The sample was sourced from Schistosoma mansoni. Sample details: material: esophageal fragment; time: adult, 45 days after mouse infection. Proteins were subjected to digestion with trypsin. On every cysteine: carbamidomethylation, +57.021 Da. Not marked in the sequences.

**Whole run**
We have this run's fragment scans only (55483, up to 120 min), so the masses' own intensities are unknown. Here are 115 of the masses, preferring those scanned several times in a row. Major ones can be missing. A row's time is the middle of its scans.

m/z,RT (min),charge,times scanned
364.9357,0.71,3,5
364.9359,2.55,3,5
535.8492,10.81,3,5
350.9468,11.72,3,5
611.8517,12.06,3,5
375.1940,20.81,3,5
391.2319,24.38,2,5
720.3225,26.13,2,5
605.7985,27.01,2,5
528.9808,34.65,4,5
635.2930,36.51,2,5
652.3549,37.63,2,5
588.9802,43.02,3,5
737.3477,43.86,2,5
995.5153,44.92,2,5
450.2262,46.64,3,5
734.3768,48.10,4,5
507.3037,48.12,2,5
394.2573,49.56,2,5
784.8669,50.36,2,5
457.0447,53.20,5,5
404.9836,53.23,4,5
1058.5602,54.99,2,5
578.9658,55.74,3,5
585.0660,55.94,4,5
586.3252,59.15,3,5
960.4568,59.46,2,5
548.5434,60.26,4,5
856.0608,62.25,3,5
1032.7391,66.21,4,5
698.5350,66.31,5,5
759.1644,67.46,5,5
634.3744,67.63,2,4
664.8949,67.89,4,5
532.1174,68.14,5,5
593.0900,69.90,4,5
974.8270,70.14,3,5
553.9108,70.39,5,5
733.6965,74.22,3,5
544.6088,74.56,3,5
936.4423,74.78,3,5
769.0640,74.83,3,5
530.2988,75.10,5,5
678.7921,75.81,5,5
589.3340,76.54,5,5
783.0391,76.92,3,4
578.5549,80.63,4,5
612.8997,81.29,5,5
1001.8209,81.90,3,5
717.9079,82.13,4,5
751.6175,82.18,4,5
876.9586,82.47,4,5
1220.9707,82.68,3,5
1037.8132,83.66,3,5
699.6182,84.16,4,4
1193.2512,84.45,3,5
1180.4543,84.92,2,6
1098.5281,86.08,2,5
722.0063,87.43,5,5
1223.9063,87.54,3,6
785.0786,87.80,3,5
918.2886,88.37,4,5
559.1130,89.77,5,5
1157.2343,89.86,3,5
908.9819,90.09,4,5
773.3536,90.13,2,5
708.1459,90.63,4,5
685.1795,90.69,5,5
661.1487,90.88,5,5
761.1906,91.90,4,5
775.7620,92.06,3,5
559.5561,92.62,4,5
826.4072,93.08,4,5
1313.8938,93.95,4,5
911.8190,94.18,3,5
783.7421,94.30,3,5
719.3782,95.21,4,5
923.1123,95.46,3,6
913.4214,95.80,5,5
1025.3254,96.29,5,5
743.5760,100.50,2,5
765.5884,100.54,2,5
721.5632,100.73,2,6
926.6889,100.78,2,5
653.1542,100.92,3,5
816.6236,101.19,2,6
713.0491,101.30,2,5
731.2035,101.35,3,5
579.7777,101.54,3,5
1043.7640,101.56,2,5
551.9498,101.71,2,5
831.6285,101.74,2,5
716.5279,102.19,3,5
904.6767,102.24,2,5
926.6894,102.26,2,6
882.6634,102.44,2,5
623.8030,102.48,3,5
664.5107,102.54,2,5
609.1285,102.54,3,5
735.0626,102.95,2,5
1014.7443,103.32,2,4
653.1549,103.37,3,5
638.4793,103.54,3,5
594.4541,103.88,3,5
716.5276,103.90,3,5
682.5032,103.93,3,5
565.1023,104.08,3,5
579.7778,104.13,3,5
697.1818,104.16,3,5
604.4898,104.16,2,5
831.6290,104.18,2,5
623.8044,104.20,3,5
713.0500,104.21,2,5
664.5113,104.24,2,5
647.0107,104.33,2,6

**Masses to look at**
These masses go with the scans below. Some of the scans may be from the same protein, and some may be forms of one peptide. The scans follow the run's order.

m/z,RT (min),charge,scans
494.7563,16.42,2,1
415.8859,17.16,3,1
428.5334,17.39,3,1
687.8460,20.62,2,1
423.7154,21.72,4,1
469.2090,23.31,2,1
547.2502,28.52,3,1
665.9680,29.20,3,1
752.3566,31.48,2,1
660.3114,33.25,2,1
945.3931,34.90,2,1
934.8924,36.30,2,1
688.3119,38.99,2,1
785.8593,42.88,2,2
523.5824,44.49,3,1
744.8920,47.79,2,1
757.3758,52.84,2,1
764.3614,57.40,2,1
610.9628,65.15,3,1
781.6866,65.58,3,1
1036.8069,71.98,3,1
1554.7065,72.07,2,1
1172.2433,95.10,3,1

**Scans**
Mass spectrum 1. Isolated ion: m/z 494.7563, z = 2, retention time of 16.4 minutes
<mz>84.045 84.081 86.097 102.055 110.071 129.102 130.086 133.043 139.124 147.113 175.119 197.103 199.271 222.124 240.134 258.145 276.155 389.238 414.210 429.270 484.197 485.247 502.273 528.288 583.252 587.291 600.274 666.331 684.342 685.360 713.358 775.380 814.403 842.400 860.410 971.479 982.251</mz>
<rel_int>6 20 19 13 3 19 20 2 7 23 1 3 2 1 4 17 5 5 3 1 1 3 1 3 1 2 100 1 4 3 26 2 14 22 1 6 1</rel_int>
Top hit: GRAEADIEK
Confidence in the match: confident, 99%
Source protein: Stress-induced-phosphoprotein 1 (G4VPU9)
Identified fragments:
84.045  E-H2O immonium
84.081  K-NH3 immonium
86.097  L/I immonium
102.055  E immonium
129.102  y1-H2O
130.086  y1-NH3
147.113  y1
197.103  b2-NH3
258.145  y2-H2O
276.155  y2
389.238  y3
414.210  b4
485.247  b5
583.252  b6-NH3
600.274  b6
685.360  a7
713.358  b7
775.380  y7
814.403  a8
842.400  b8

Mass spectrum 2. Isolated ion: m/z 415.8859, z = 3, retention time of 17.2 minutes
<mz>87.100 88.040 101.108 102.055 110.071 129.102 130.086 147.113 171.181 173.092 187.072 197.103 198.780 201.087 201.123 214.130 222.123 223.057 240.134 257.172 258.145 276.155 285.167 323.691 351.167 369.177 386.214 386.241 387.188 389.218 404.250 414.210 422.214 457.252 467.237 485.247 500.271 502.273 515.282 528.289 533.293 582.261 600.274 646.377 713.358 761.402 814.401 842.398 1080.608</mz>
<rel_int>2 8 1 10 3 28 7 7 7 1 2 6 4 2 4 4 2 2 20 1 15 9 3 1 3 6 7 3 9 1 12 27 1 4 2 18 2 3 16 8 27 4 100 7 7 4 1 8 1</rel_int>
Relative to scan 1, this peptide measures about 257.14 Da heavier. Recurring here: that scan's b4, b5, b6, b7, b8, y1 and y2. Moved by the same mass: that scan's y3 to 646.377 (y5 here).
Top hit: GRAEADIEKEK
Confidence in the match: confident, 99%
Source protein: Stress-induced-phosphoprotein 1 (G4VPU9)
Identified fragments:
88.040  D immonium
101.108  K immonium
102.055  E immonium
129.102  y1-H2O
130.086  y1-NH3
147.113  y1
173.092  int(AE-CO)
187.072  int(AD)
197.103  b2-NH3
201.087  int(AE)
214.130  b2
257.172  a3
258.145  y2-H2O
276.155  y2
285.167  b3
323.691  y5++
369.177  int(EKE-H2O)
386.214  a4
386.241  y3-H2O
387.188  int(EKE)
404.250  y3
414.210  b4
457.252  a5
467.237  b5-H2O
485.247  b5
500.271  int(IEKE)
515.282  y4-H2O
533.293  y4
582.261  b6-H2O
600.274  b6
646.377  y5
713.358  b7
761.402  y6
814.401  a8
842.398  b8

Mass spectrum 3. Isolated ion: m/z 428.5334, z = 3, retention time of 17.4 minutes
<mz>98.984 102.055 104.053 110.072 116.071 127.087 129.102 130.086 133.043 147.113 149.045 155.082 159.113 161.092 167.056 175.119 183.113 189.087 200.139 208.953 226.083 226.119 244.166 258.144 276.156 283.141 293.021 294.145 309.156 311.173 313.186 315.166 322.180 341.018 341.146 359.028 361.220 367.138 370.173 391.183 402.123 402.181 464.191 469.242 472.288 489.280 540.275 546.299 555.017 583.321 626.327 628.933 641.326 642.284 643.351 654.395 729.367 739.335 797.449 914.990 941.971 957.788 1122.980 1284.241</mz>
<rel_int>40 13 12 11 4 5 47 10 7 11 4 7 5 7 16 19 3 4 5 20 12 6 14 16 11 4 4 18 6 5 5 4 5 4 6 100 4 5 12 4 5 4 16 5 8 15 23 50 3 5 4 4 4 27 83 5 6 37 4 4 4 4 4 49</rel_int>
Top hit: ENITSPGGHDEK
Confidence in the match: probable, 90%
Source protein: Alpha N-terminal protein methyltransferase 1 (A0A5K4F2C4)
Identified fragments:
102.055  a1
110.072  H immonium
129.102  y1-H2O
130.086  y1-NH3
147.113  y1
226.083  b2-H2O
258.144  y2-H2O
276.156  y2
370.173  y7++
391.183  y3
642.284  y6
739.335  y7
Probably mixed in: AKDPGATPGQSVR (3+), giving y1 175.119, b2 200.139, b3 315.166, y3 361.220, b5 469.242, y4 489.280, b6 540.275, y5 546.299, b7 641.326, y6 643.351

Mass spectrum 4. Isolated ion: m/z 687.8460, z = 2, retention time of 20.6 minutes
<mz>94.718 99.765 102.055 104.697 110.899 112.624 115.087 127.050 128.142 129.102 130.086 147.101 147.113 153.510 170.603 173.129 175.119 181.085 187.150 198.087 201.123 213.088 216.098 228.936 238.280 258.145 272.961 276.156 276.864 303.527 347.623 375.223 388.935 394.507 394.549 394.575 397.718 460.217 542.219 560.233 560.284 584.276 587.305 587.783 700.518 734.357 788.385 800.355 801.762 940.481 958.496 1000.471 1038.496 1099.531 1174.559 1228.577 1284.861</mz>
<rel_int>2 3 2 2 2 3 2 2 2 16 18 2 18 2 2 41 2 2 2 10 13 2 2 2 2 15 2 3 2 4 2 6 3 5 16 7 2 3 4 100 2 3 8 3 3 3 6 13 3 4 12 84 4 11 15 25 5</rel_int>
Top hit: SLSESRQPDVEK
Confidence in the match: confident, 99%
Source protein: Stress-induced-phosphoprotein 1 (G4VPU9)
Identified fragments:
102.055  E immonium
129.102  y1-H2O
130.086  y1-NH3
147.113  y1
173.129  a2
201.123  b2
213.088  int(PD)
258.145  y2-H2O
276.156  y2
375.223  y3
460.217  int(SESR)
587.305  y5
587.783  y10++
788.385  b7
940.481  y8-H2O
958.496  y8
1000.471  b9
1099.531  b10
1174.559  y10
1228.577  b11

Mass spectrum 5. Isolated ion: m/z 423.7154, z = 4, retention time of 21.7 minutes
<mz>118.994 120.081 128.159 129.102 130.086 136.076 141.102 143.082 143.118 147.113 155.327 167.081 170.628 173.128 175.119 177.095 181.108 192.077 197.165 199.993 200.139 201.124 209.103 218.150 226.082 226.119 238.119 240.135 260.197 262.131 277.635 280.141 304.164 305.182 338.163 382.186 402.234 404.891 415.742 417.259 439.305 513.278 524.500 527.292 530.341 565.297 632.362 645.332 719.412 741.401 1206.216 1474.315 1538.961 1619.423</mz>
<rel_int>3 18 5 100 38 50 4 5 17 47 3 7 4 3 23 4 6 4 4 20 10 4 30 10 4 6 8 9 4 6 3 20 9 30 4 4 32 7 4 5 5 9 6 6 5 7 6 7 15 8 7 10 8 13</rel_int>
Top hit: AAHAFEKKEDYPSAK
Confidence in the match: confident, 99%
Source protein: Stress-induced-phosphoprotein 1 (G4VPU9)
Identified fragments:
120.081  F immonium
129.102  y1-H2O
130.086  y1-NH3
136.076  Y immonium
143.082  b2
147.113  y1
200.139  y2-H2O
201.124  y2-NH3
218.150  y2
262.131  b3-H2O
280.141  b3
305.182  y3
402.234  y4
565.297  y5

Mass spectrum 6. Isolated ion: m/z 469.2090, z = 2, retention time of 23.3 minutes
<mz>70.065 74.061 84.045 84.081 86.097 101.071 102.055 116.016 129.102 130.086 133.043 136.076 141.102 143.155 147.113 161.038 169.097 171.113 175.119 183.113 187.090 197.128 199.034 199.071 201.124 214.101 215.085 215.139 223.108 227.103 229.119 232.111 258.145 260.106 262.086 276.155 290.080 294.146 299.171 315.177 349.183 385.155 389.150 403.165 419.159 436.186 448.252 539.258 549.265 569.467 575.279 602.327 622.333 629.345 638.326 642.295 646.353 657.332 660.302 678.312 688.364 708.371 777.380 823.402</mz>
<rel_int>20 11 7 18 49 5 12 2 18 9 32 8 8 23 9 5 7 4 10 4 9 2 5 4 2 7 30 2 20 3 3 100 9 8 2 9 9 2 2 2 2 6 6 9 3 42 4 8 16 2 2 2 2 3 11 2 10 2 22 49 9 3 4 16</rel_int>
Top hit: CVEICEK
Confidence in the match: confident, 99%
Source protein: Stress-induced-phosphoprotein 1 (G4VPU9)
Identified fragments:
84.045  E-H2O immonium
84.081  K-NH3 immonium
86.097  L/I immonium
102.055  E immonium
129.102  y1-H2O
130.086  y1-NH3
133.043  a1
147.113  y1
201.124  int(VE-CO)
229.119  int(VE)
232.111  a2
258.145  y2-H2O
260.106  b2
262.086  int(CE-CO)
276.155  y2
290.080  int(CE)
385.155  int(EIC-H2O)
389.150  b3
403.165  int(EIC)
419.159  y3-NH3
436.186  y3
549.265  y4
660.302  y5-H2O
678.312  y5
777.380  y6

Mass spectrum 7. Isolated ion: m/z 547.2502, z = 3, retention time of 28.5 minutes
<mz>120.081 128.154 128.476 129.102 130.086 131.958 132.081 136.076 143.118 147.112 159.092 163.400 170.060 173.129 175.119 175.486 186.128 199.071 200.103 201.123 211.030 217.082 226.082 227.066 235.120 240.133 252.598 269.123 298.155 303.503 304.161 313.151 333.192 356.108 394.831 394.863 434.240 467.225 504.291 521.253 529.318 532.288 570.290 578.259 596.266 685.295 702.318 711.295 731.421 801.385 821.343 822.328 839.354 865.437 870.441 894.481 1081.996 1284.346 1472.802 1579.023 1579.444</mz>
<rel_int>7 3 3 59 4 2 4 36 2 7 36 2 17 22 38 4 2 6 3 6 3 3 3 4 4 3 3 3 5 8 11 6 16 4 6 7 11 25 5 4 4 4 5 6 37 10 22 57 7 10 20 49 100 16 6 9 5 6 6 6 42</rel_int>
Top hit: WKESNGVQDEYER
Confidence in the match: confident, 99%
Source protein: Putative ubiquitin-conjugating enzyme E2r (G4VB90)
Identified fragments:
136.076  Y immonium
159.092  W immonium
175.119  y1
199.071  int(ES-H2O)
217.082  int(ES)
298.155  b2-NH3
304.161  y2
467.225  y3
578.259  y4-H2O
596.266  y4
685.295  b6-NH3
702.318  b6
711.295  y5
801.385  b7
821.343  y6-H2O
822.328  y6-NH3
839.354  y6

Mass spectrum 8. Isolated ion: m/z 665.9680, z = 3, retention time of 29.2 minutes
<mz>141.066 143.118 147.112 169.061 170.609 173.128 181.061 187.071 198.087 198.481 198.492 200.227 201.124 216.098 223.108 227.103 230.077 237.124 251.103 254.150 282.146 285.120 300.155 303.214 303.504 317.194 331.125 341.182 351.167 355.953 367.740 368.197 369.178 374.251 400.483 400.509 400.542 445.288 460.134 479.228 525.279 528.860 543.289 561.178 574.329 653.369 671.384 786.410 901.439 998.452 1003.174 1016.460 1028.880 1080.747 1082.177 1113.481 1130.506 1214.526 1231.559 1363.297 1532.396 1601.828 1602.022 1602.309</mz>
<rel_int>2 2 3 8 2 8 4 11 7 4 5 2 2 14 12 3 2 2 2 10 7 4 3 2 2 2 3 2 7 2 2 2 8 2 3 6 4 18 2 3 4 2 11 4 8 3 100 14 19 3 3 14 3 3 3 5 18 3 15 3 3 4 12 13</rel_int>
Top hit: EGLSQSYTNDDDPEAARK
Confidence in the match: confident, 99%
Source protein: Stress-induced-phosphoprotein 1 (G4VPU9)
Identified fragments:
147.112  y1
169.061  b2-H2O
173.128  int(LS-CO)
187.071  b2
198.087  int(SQ-H2O)
201.124  int(LS)
216.098  int(SQ)
223.108  int(SY-CO)
227.103  int(PE)
230.077  int(ND)
251.103  int(SY)
282.146  b3-H2O
300.155  b3
303.214  y2
331.125  int(TND)
369.178  b4-H2O
374.251  y3
445.288  y4
460.134  int(NDDD)
525.279  int(PEAAR)
574.329  y5
653.369  y6-H2O
671.384  y6
786.410  y7
901.439  y8
998.452  y9-H2O
1016.460  y9
1113.481  y10-NH3
1130.506  y10
1214.526  y11-NH3
1231.559  y11

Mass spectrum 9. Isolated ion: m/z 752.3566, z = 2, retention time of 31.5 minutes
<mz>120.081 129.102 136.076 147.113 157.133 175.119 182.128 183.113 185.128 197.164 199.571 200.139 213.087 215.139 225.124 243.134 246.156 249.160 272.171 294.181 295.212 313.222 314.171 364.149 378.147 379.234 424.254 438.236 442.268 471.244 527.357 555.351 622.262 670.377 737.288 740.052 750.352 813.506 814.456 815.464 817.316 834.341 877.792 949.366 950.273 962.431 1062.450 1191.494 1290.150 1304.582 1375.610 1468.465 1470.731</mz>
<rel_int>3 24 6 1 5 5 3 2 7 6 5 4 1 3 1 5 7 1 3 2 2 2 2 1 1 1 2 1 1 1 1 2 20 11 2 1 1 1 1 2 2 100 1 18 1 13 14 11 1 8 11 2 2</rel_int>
Top hit: KALELDPDCSEAR
Confidence in the match: confident, 99%
Source protein: Stress-induced-phosphoprotein 1 (G4VPU9)
Identified fragments:
157.133  int(AL-CO)
175.119  y1
182.128  b2-H2O
183.113  b2-NH3
185.128  int(AL)
200.139  b2
213.087  int(DP)
215.139  int(LE-CO)
225.124  int(LE-H2O)
243.134  int(LE)
246.156  y2
295.212  b3-H2O
313.222  b3
314.171  int(ALE)
424.254  b4-H2O
442.268  b4
471.244  int(LELD)
527.357  a5
555.351  b5
622.262  y5
670.377  b6
737.288  y6
817.316  y7-NH3
834.341  y7
949.366  y8
1062.450  y9
1191.494  y10
1304.582  y11
1375.610  y12

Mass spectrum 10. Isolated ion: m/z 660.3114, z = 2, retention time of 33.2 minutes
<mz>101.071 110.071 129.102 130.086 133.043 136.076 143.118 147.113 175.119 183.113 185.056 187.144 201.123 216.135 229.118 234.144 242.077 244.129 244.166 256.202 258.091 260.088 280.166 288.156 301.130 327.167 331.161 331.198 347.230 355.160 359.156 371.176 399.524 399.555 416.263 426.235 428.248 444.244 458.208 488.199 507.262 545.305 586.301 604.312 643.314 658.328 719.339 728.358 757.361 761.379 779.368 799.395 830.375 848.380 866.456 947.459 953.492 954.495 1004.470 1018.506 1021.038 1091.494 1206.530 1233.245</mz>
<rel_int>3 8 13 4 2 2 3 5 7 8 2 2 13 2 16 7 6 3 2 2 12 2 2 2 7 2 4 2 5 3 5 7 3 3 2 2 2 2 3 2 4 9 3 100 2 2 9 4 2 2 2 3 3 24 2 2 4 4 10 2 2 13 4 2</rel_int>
Top hit: IDSGVEDPCISK
Confidence in the match: confident, 99%
Source protein: Putative ubiquitin-conjugating enzyme E2r (G4VB90)
Identified fragments:
129.102  y1-H2O
130.086  y1-NH3
133.043  C(cam) immonium
147.113  y1
201.123  a2
216.135  y2-H2O
229.118  b2
234.144  y2
242.077  int(DSG-H2O)
244.129  int(SGV)
258.091  int(PC)
260.088  int(DSG)
288.156  a3
347.230  y3
355.160  b4-H2O
359.156  int(DSGV)
371.176  int(PCI)
458.208  int(PCIS)
507.262  y4
586.301  y5-H2O
604.312  y5
719.339  y6
830.375  y7-H2O
848.380  y7
947.459  y8
1004.470  y9
1091.494  y10
1206.530  y11

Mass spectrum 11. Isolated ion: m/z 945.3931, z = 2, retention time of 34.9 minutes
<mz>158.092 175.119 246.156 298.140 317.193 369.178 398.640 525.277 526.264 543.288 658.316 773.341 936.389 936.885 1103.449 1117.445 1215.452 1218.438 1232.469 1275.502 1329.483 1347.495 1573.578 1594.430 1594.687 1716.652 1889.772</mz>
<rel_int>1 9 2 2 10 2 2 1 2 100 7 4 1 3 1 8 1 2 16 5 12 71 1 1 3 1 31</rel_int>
Top hit: EGLSQSYTNDDDPEAAR with a sodium ion in place of a proton (+21.982 Da) (unlocalised)
Confidence in the match: possible, 40%
Source protein: Stress-induced-phosphoprotein 1 (G4VPU9), if the peptide is right
Identified fragments:
158.092  y1-NH3
175.119  y1
246.156  y2
298.140  int(PEA)
317.193  y3
369.178  int(PEAA)
525.277  y5-H2O
526.264  y5-NH3
543.288  y5
658.316  y6
773.341  y7
936.389  p-H2O++
936.885  p-NH3++
1117.445  b10
1215.452  b11-NH3
1232.469  b11
1329.483  b12-H2O
1347.495  b12
1573.578  b14
1889.772  p

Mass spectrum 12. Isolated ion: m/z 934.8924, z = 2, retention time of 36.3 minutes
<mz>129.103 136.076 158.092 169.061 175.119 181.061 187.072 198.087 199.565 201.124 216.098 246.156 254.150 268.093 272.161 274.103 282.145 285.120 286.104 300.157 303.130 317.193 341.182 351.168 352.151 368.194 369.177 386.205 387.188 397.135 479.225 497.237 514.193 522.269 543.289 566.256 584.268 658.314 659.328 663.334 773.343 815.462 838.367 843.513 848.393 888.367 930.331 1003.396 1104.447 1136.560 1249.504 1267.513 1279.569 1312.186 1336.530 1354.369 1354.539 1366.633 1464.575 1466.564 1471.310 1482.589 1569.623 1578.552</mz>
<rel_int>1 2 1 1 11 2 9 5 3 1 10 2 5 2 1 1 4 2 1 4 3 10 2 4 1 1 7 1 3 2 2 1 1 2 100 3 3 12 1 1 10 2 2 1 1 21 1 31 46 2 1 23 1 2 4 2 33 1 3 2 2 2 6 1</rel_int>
Compared with scan 8, this peptide measures about 127.11 Da lighter. The peaks in common include scan 8's b2 and b3. Moved by the same mass: that scan's y10 to 1003.396 (y9 here), y11 to 1104.447 (y10 here).
Top hit: EGLSQSYTN(+0.98)DDDPEAAR
Confidence in the match: confident, 99%
Source protein: Stress-induced-phosphoprotein 1 (G4VPU9)
Identified fragments:
136.076  Y immonium
158.092  y1-NH3
169.061  b2-H2O
175.119  y1
187.072  b2
198.087  int(SQ-H2O)
201.124  int(LS)
216.098  int(SQ)
246.156  y2
272.161  a3
282.145  b3-H2O
285.120  int(SQS-H2O)
300.157  b3
303.130  int(SQS)
317.193  y3
352.151  int(SYT)
369.177  b4-H2O
386.205  int(GLSQ)
387.188  b4
497.237  b5-H2O
543.289  y5
584.268  b6-H2O
658.314  y6
773.343  y7
888.367  y8
1003.396  y9
1104.447  y10
1249.504  y11-H2O
1267.513  y11
1336.530  y12-H2O
1354.539  y12
1464.575  y13-H2O
1482.589  y13
1569.623  y14

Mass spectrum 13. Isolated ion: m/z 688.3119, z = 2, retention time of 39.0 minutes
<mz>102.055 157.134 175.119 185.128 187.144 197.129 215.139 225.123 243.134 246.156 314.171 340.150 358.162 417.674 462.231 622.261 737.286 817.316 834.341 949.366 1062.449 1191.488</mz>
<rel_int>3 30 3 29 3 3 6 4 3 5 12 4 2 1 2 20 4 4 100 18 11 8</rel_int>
Against scan 9, this peptide measures about 128.09 Da lighter. The peaks in common include that scan's y1, y2, y5, y6, y7, y8, y9 and y10. Moved by the same mass: scan 9's b3 to 185.128 (b2 here), b4 to 314.171 (b3 here).
Top hit: ALELDPDCSEAR
Confidence in the match: confident, 99%
Source protein: Stress-induced-phosphoprotein 1 (G4VPU9)
Identified fragments:
102.055  E immonium
157.134  a2
175.119  y1
185.128  b2
215.139  int(LE-CO)
225.123  int(LE-H2O)
243.134  int(LE)
246.156  y2
314.171  b3
340.150  int(ELD-H2O)
358.162  int(ELD)
417.674  y7++
462.231  y4
622.261  y5
737.286  y6
817.316  y7-NH3
834.341  y7
949.366  y8
1062.449  y9
1191.488  y10

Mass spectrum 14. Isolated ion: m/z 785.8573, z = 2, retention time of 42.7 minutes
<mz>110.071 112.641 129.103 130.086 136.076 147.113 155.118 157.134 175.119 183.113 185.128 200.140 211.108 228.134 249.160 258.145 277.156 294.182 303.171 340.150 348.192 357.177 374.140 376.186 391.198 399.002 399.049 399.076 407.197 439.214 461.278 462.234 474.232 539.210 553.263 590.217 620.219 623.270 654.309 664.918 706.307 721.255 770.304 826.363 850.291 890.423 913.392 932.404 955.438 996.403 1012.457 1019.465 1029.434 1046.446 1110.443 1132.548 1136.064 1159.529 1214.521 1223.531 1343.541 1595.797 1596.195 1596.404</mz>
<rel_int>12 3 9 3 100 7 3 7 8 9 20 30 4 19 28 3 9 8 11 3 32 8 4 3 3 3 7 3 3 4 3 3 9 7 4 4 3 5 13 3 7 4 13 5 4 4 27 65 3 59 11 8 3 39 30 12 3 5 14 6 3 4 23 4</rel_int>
Top hit: LAYINPEM(+15.99)SEMEK
Confidence in the match: confident, 99%
Source protein: Stress-induced-phosphoprotein 1 (G4VPU9)
Identified fragments:
129.103  y1-H2O
130.086  y1-NH3
136.076  Y immonium
147.113  y1
157.134  a2
185.128  b2
258.145  y2-H2O
348.192  b3
374.140  int(PEM(+15.99))
391.198  int(YIN)
407.197  y3
461.278  b4
462.234  int(AYIN)
590.217  int(PEM(+15.99)SE)
623.270  y5
706.307  y6-CH4SO
721.255  int(PEM(+15.99)SEM)
770.304  y6
932.404  y8-CH4SO
996.403  y8
1046.446  y9-CH4SO
1110.443  y9
1159.529  y10-CH4SO
1223.531  y10
Probably mixed in: NLESDVSGDTSGDFK (2+), giving b2 228.134, y2 294.182, b3 357.177, y5 553.263, y6 654.309, y8 826.363, y9 913.392, y10 1012.457, y12 1214.521

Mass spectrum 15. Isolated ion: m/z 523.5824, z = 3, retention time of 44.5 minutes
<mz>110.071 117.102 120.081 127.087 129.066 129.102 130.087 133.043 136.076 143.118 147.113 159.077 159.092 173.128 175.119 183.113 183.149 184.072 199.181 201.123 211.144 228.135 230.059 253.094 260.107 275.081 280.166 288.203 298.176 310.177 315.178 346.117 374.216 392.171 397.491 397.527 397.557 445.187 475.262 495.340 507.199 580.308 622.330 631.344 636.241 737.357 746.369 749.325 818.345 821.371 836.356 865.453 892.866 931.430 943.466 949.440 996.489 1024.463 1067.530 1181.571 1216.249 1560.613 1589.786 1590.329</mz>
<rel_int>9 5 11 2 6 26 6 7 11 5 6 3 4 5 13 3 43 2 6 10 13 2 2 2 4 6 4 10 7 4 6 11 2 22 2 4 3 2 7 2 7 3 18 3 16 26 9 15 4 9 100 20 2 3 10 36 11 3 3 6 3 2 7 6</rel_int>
Top hit: GAVCNAMKDFTQAR
Confidence in the match: confident, 99%
Source protein: Stress-induced-phosphoprotein 1 (G4VPU9)
Identified fragments:
120.081  F immonium
129.066  b2
133.043  C(cam) immonium
175.119  y1
228.135  b3
346.117  int(CNA)
374.216  y3
445.187  int(AVCN)
475.262  y4
622.330  y5
737.357  y6
865.453  y7
996.489  y8
1067.530  y9
1181.571  y10

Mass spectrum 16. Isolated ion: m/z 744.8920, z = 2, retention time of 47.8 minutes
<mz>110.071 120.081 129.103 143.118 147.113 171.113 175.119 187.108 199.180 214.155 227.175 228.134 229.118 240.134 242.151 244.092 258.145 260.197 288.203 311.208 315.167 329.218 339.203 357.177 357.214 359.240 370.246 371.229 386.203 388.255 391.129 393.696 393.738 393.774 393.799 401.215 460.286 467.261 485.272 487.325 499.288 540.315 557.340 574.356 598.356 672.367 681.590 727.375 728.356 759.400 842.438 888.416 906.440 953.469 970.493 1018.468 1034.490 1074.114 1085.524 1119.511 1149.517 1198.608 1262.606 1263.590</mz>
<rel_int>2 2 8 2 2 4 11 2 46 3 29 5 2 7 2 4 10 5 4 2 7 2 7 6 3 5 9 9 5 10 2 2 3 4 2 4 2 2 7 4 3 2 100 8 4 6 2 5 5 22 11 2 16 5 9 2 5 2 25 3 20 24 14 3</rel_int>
Top hit: LILDQM(+15.99)SDPTALR
Confidence in the match: confident, 99%
Source protein: Stress-induced-phosphoprotein 1 (G4VPU9)
Identified fragments:
175.119  y1
199.180  a2
227.175  b2
229.118  int(LD)
244.092  int(DQ)
288.203  y2
357.177  int(LDQ)
359.240  y3
391.129  int(DQM(+15.99))
460.286  y4
540.315  y5-NH3
557.340  y5
672.367  y6
759.400  y7
842.438  y8-CH4SO
888.416  y8-H2O
906.440  y8
970.493  y9-CH4SO
1034.490  y9
1085.524  y10-CH4SO
1149.517  y10
1198.608  y11-CH4SO
1262.606  y11

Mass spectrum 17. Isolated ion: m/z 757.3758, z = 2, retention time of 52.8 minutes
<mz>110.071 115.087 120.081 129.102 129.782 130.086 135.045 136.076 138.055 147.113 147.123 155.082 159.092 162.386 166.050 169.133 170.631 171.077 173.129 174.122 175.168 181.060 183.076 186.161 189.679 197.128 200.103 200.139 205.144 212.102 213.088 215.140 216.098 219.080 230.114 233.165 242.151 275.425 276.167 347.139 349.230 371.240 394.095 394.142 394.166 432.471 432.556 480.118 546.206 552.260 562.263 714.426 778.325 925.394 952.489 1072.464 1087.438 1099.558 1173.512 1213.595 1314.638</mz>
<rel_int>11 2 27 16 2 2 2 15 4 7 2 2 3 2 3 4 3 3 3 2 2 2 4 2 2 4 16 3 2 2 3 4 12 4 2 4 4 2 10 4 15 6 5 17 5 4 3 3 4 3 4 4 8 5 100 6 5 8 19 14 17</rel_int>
Top hit: AQTNFPSSFYPVR
Confidence in the match: probable, 90%
Source protein: Alpha N-terminal protein methyltransferase 1 (A0A5K4F2C4)
Identified fragments:
120.081  F immonium
136.076  Y immonium
169.133  int(PV-CO)
183.076  b2-NH3
197.128  int(PV)
200.103  b2
212.102  int(QT-H2O)
216.098  int(TN)
230.114  int(QT)
371.240  y3
562.263  b5
952.489  y8
1099.558  y9
1213.595  y10
1314.638  y11

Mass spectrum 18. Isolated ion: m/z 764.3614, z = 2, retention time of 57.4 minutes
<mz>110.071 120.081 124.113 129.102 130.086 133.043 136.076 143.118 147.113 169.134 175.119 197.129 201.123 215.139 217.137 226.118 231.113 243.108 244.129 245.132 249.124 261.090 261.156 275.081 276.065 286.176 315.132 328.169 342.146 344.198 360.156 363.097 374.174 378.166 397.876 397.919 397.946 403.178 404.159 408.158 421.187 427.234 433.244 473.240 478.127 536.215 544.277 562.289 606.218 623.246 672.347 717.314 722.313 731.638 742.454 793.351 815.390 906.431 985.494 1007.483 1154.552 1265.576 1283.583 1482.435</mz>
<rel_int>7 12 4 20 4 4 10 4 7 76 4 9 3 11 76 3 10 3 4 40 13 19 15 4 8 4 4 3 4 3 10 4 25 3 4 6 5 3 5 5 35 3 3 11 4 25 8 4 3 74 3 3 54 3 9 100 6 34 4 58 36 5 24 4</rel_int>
Top hit: LMEFTLAVSDCNK
Confidence in the match: confident, 99%
Source protein: Stress-induced-phosphoprotein 1 (G4VPU9)
Identified fragments:
120.081  F immonium
129.102  y1-H2O
130.086  y1-NH3
133.043  C(cam) immonium
147.113  y1
197.129  int(TL-H2O)
215.139  int(TL)
217.137  a2
231.113  int(FT-H2O)
244.129  y2-NH3
245.132  b2
249.124  int(FT)
261.090  int(ME)
261.156  y2
275.081  int(CN)
276.065  int(DC)
286.176  int(TLA)
360.156  int(EFT-H2O)
363.097  int(SDC)
374.174  b3
378.166  int(EFT)
403.178  y3-H2O
404.159  y3-NH3
408.158  int(MEF)
421.187  y3
433.244  int(FTLA)
536.215  y4
606.218  y5-NH3
623.246  y5
722.313  y6
793.351  y7
906.431  y8
1007.483  y9
1154.552  y10
1265.576  y11-H2O
1283.583  y11

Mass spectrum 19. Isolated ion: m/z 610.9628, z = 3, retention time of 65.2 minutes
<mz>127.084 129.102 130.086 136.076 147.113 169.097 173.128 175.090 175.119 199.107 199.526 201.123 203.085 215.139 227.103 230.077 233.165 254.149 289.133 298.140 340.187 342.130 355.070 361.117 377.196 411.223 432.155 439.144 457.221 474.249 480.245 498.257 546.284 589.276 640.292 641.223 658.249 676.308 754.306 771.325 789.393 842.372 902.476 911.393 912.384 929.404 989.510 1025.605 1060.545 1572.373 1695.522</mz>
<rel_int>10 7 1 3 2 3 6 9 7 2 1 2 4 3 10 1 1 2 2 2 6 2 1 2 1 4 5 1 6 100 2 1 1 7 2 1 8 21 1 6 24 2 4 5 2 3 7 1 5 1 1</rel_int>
Top hit: AMNDPEIASILSDPAMR
Confidence in the match: confident, 99%
Source protein: Stress-induced-phosphoprotein 1 (G4VPU9)
Identified fragments:
169.097  int(PA)
173.128  int(SI-CO)
175.090  a2
175.119  y1
199.107  int(PE-CO)
201.123  int(SI)
203.085  b2
227.103  int(PE)
230.077  int(ND)
289.133  a3
340.187  int(PEI)
342.130  int(DPE)
361.117  int(MND)
377.196  y3
411.223  int(PEIA)
432.155  b4
457.221  y4-NH3
474.249  y4
498.257  int(PEIAS)
589.276  y5
641.223  b6-NH3
658.249  b6
676.308  y6
754.306  b7-NH3
789.393  y7
842.372  b8
902.476  y8
911.393  b9-H2O
912.384  b9-NH3
929.404  b9
989.510  y9
1060.545  y10

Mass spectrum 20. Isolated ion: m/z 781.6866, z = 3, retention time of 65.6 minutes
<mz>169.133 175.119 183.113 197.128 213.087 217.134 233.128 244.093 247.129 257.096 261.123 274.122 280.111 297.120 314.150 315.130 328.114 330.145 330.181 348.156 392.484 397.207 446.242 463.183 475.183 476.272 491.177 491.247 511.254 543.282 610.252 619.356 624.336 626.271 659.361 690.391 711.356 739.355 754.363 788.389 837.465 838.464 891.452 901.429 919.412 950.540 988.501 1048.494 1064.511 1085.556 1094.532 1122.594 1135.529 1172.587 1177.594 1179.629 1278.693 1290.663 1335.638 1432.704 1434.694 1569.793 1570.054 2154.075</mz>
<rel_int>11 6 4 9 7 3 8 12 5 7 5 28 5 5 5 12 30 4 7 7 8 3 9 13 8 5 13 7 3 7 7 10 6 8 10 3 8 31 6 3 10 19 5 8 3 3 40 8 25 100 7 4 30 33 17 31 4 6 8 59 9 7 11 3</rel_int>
Top hit: LCFPDDYPYSPPTMHFLSR
Confidence in the match: probable, 90%
Source protein: Putative ubiquitin-conjugating enzyme E2r (G4VB90)
Identified fragments:
175.119  y1
274.122  b2
328.114  int(PDD)
330.145  int(PTM)
330.181  y5++
348.156  int(PYS)
475.183  int(FPDD)
491.177  int(PDDY)
543.282  y9++
659.361  y5
891.452  y7
988.501  y8
1085.556  y9
1172.587  y10
1335.638  y11
1432.704  y12
Probably mixed in: IASCGHIPVEIPFSVTNSDAVE (3+), giving y2 247.129, b6 626.271, b7 739.355, b10 1064.511, b11 1177.594

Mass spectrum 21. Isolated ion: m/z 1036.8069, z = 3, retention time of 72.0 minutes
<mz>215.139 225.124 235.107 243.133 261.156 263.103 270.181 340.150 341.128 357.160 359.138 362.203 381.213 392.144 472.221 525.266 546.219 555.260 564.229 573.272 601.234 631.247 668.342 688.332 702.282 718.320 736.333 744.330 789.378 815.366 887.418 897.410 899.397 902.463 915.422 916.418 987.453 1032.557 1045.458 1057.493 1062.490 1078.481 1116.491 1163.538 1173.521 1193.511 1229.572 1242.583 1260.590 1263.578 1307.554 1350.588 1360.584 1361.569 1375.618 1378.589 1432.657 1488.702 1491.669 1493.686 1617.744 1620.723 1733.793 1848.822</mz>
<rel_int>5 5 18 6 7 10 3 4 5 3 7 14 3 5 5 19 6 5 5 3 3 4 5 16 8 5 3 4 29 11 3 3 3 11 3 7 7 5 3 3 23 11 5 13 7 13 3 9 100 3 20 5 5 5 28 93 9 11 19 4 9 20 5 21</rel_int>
Top hit: DFETAITHYDNAIELDPTCITYYTNK
Confidence in the match: confident, 99%
Source protein: Stress-induced-phosphoprotein 1 (G4VPU9)
Identified fragments:
215.139  int(IT)
225.124  int(IE-H2O)
235.107  a2
243.133  int(IE)
261.156  y2
263.103  b2
341.128  int(PTC-H2O)
359.138  int(PTC)
362.203  y3
392.144  b3
472.221  int(PTCI)
525.266  y4
546.219  b5-H2O
564.229  b5
573.272  y9-H2O++
688.332  y5
736.333  int(PTCITY)
789.378  y6
897.410  b8-H2O
902.463  y7
915.422  b8
1045.458  y8-NH3
1062.490  y8
1078.481  b9
1163.538  y9
1193.511  b10
1242.583  y10-H2O
1260.590  y10
1307.554  b11
1350.588  a12
1360.584  b12-H2O
1361.569  b12-NH3
1375.618  y11
1378.589  b12
1488.702  y12
1491.669  b13
1617.744  y13
1620.723  b14
1733.793  b15
1848.822  b16

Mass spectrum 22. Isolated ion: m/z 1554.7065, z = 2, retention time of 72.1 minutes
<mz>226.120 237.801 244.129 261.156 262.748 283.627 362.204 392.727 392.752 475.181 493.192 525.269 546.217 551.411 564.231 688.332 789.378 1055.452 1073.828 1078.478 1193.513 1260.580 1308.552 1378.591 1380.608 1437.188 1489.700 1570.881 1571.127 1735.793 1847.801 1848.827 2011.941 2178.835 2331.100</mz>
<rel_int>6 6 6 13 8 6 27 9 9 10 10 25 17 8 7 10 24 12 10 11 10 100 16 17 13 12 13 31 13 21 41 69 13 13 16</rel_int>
The same neutral mass as scan 21, at another charge and at about the same time. Shared peaks include that scan's b12, b16, y2, y3, y4, y5, y6 and y10.
Top hit: DFETAITHYDNAIELDPTCITYYTNK
Confidence in the match: probable, 90%
Source protein: Stress-induced-phosphoprotein 1 (G4VPU9)
Identified fragments:
244.129  y2-NH3
261.156  y2
362.204  y3
475.181  b4-H2O
493.192  b4
525.269  y4
546.217  b5-H2O
564.231  b5
688.332  y5
789.378  y6
1078.478  b9
1193.513  b10
1260.580  y10
1378.591  b12
1848.827  b16

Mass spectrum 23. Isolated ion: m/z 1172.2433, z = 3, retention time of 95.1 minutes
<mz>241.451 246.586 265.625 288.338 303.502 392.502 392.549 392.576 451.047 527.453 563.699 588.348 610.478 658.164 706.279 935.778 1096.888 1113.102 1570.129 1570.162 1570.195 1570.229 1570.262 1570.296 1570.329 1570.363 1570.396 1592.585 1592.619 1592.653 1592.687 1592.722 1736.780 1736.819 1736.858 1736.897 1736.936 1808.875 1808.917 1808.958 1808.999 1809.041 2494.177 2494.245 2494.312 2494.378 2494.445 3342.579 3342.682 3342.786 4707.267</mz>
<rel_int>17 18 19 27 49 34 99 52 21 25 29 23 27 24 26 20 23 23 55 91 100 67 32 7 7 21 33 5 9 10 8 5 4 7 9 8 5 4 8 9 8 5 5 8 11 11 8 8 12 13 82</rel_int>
Top hit: unknown

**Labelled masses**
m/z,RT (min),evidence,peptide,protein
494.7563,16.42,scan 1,GRAEADIEK,Stress-induced-phosphoprotein 1 (G4VPU9)
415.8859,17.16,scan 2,GRAEADIEKEK,Stress-induced-phosphoprotein 1 (G4VPU9)
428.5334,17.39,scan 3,ENITSPGGHDEK,Alpha N-terminal protein methyltransferase 1 (A0A5K4F2C4)
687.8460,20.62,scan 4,SLSESRQPDVEK,Stress-induced-phosphoprotein 1 (G4VPU9)
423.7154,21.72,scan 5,AAHAFEKKEDYPSAK,Stress-induced-phosphoprotein 1 (G4VPU9)
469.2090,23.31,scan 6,CVEICEK,Stress-induced-phosphoprotein 1 (G4VPU9)
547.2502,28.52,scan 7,WKESNGVQDEYER,Putative ubiquitin-conjugating enzyme E2r (G4VB90)
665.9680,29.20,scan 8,EGLSQSYTNDDDPEAARK,Stress-induced-phosphoprotein 1 (G4VPU9)
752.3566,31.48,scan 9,KALELDPDCSEAR,Stress-induced-phosphoprotein 1 (G4VPU9)
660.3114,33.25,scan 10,IDSGVEDPCISK,Putative ubiquitin-conjugating enzyme E2r (G4VB90)
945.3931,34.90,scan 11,"EGLSQSYTNDDDPEAAR plus a sodium ion in place of a proton (+21.982 Da), site not determined (only a guess)","Stress-induced-phosphoprotein 1 (G4VPU9), if the peptide is right"
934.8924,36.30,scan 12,EGLSQSYTN(+0.98)DDDPEAAR,Stress-induced-phosphoprotein 1 (G4VPU9)
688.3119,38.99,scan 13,ALELDPDCSEAR,Stress-induced-phosphoprotein 1 (G4VPU9)
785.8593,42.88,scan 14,LAYINPEM(+15.99)SEMEK,Stress-induced-phosphoprotein 1 (G4VPU9)
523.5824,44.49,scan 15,GAVCNAMKDFTQAR,Stress-induced-phosphoprotein 1 (G4VPU9)
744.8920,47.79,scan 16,LILDQM(+15.99)SDPTALR,Stress-induced-phosphoprotein 1 (G4VPU9)
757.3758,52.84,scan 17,AQTNFPSSFYPVR,Alpha N-terminal protein methyltransferase 1 (A0A5K4F2C4)
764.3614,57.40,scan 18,LMEFTLAVSDCNK,Stress-induced-phosphoprotein 1 (G4VPU9)
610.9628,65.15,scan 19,AMNDPEIASILSDPAMR,Stress-induced-phosphoprotein 1 (G4VPU9)
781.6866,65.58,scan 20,LCFPDDYPYSPPTMHFLSR,Putative ubiquitin-conjugating enzyme E2r (G4VB90)
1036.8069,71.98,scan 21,DFETAITHYDNAIELDPTCITYYTNK,Stress-induced-phosphoprotein 1 (G4VPU9)
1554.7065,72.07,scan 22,DFETAITHYDNAIELDPTCITYYTNK,Stress-induced-phosphoprotein 1 (G4VPU9)
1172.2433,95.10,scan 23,unassigned,-

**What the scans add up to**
- Scans 1, 2, 4, 5, 6, 8, 9, 12, 13, 14, 15, 16, 18, 19, 21 and 22: 15 peptides of Stress-induced-phosphoprotein 1 (G4VPU9). These scans cover residues 2-12, 21-46, 59-65, 87-101, 107-118, 133-145, 188-200, 216-229, 234-264 and 266-295 of its 319 residues. Scan 11 may belong here too.
- Scans 3 and 17: 2 peptides of Alpha N-terminal protein methyltransferase 1 (A0A5K4F2C4). These scans cover residues 165-176 and 216-228 of its 255 residues.
- Scans 7, 10 and 20: 3 peptides of Putative ubiquitin-conjugating enzyme E2r (G4VB90). These scans cover residues 63-81, 152-164 and 252-263 of its 289 residues.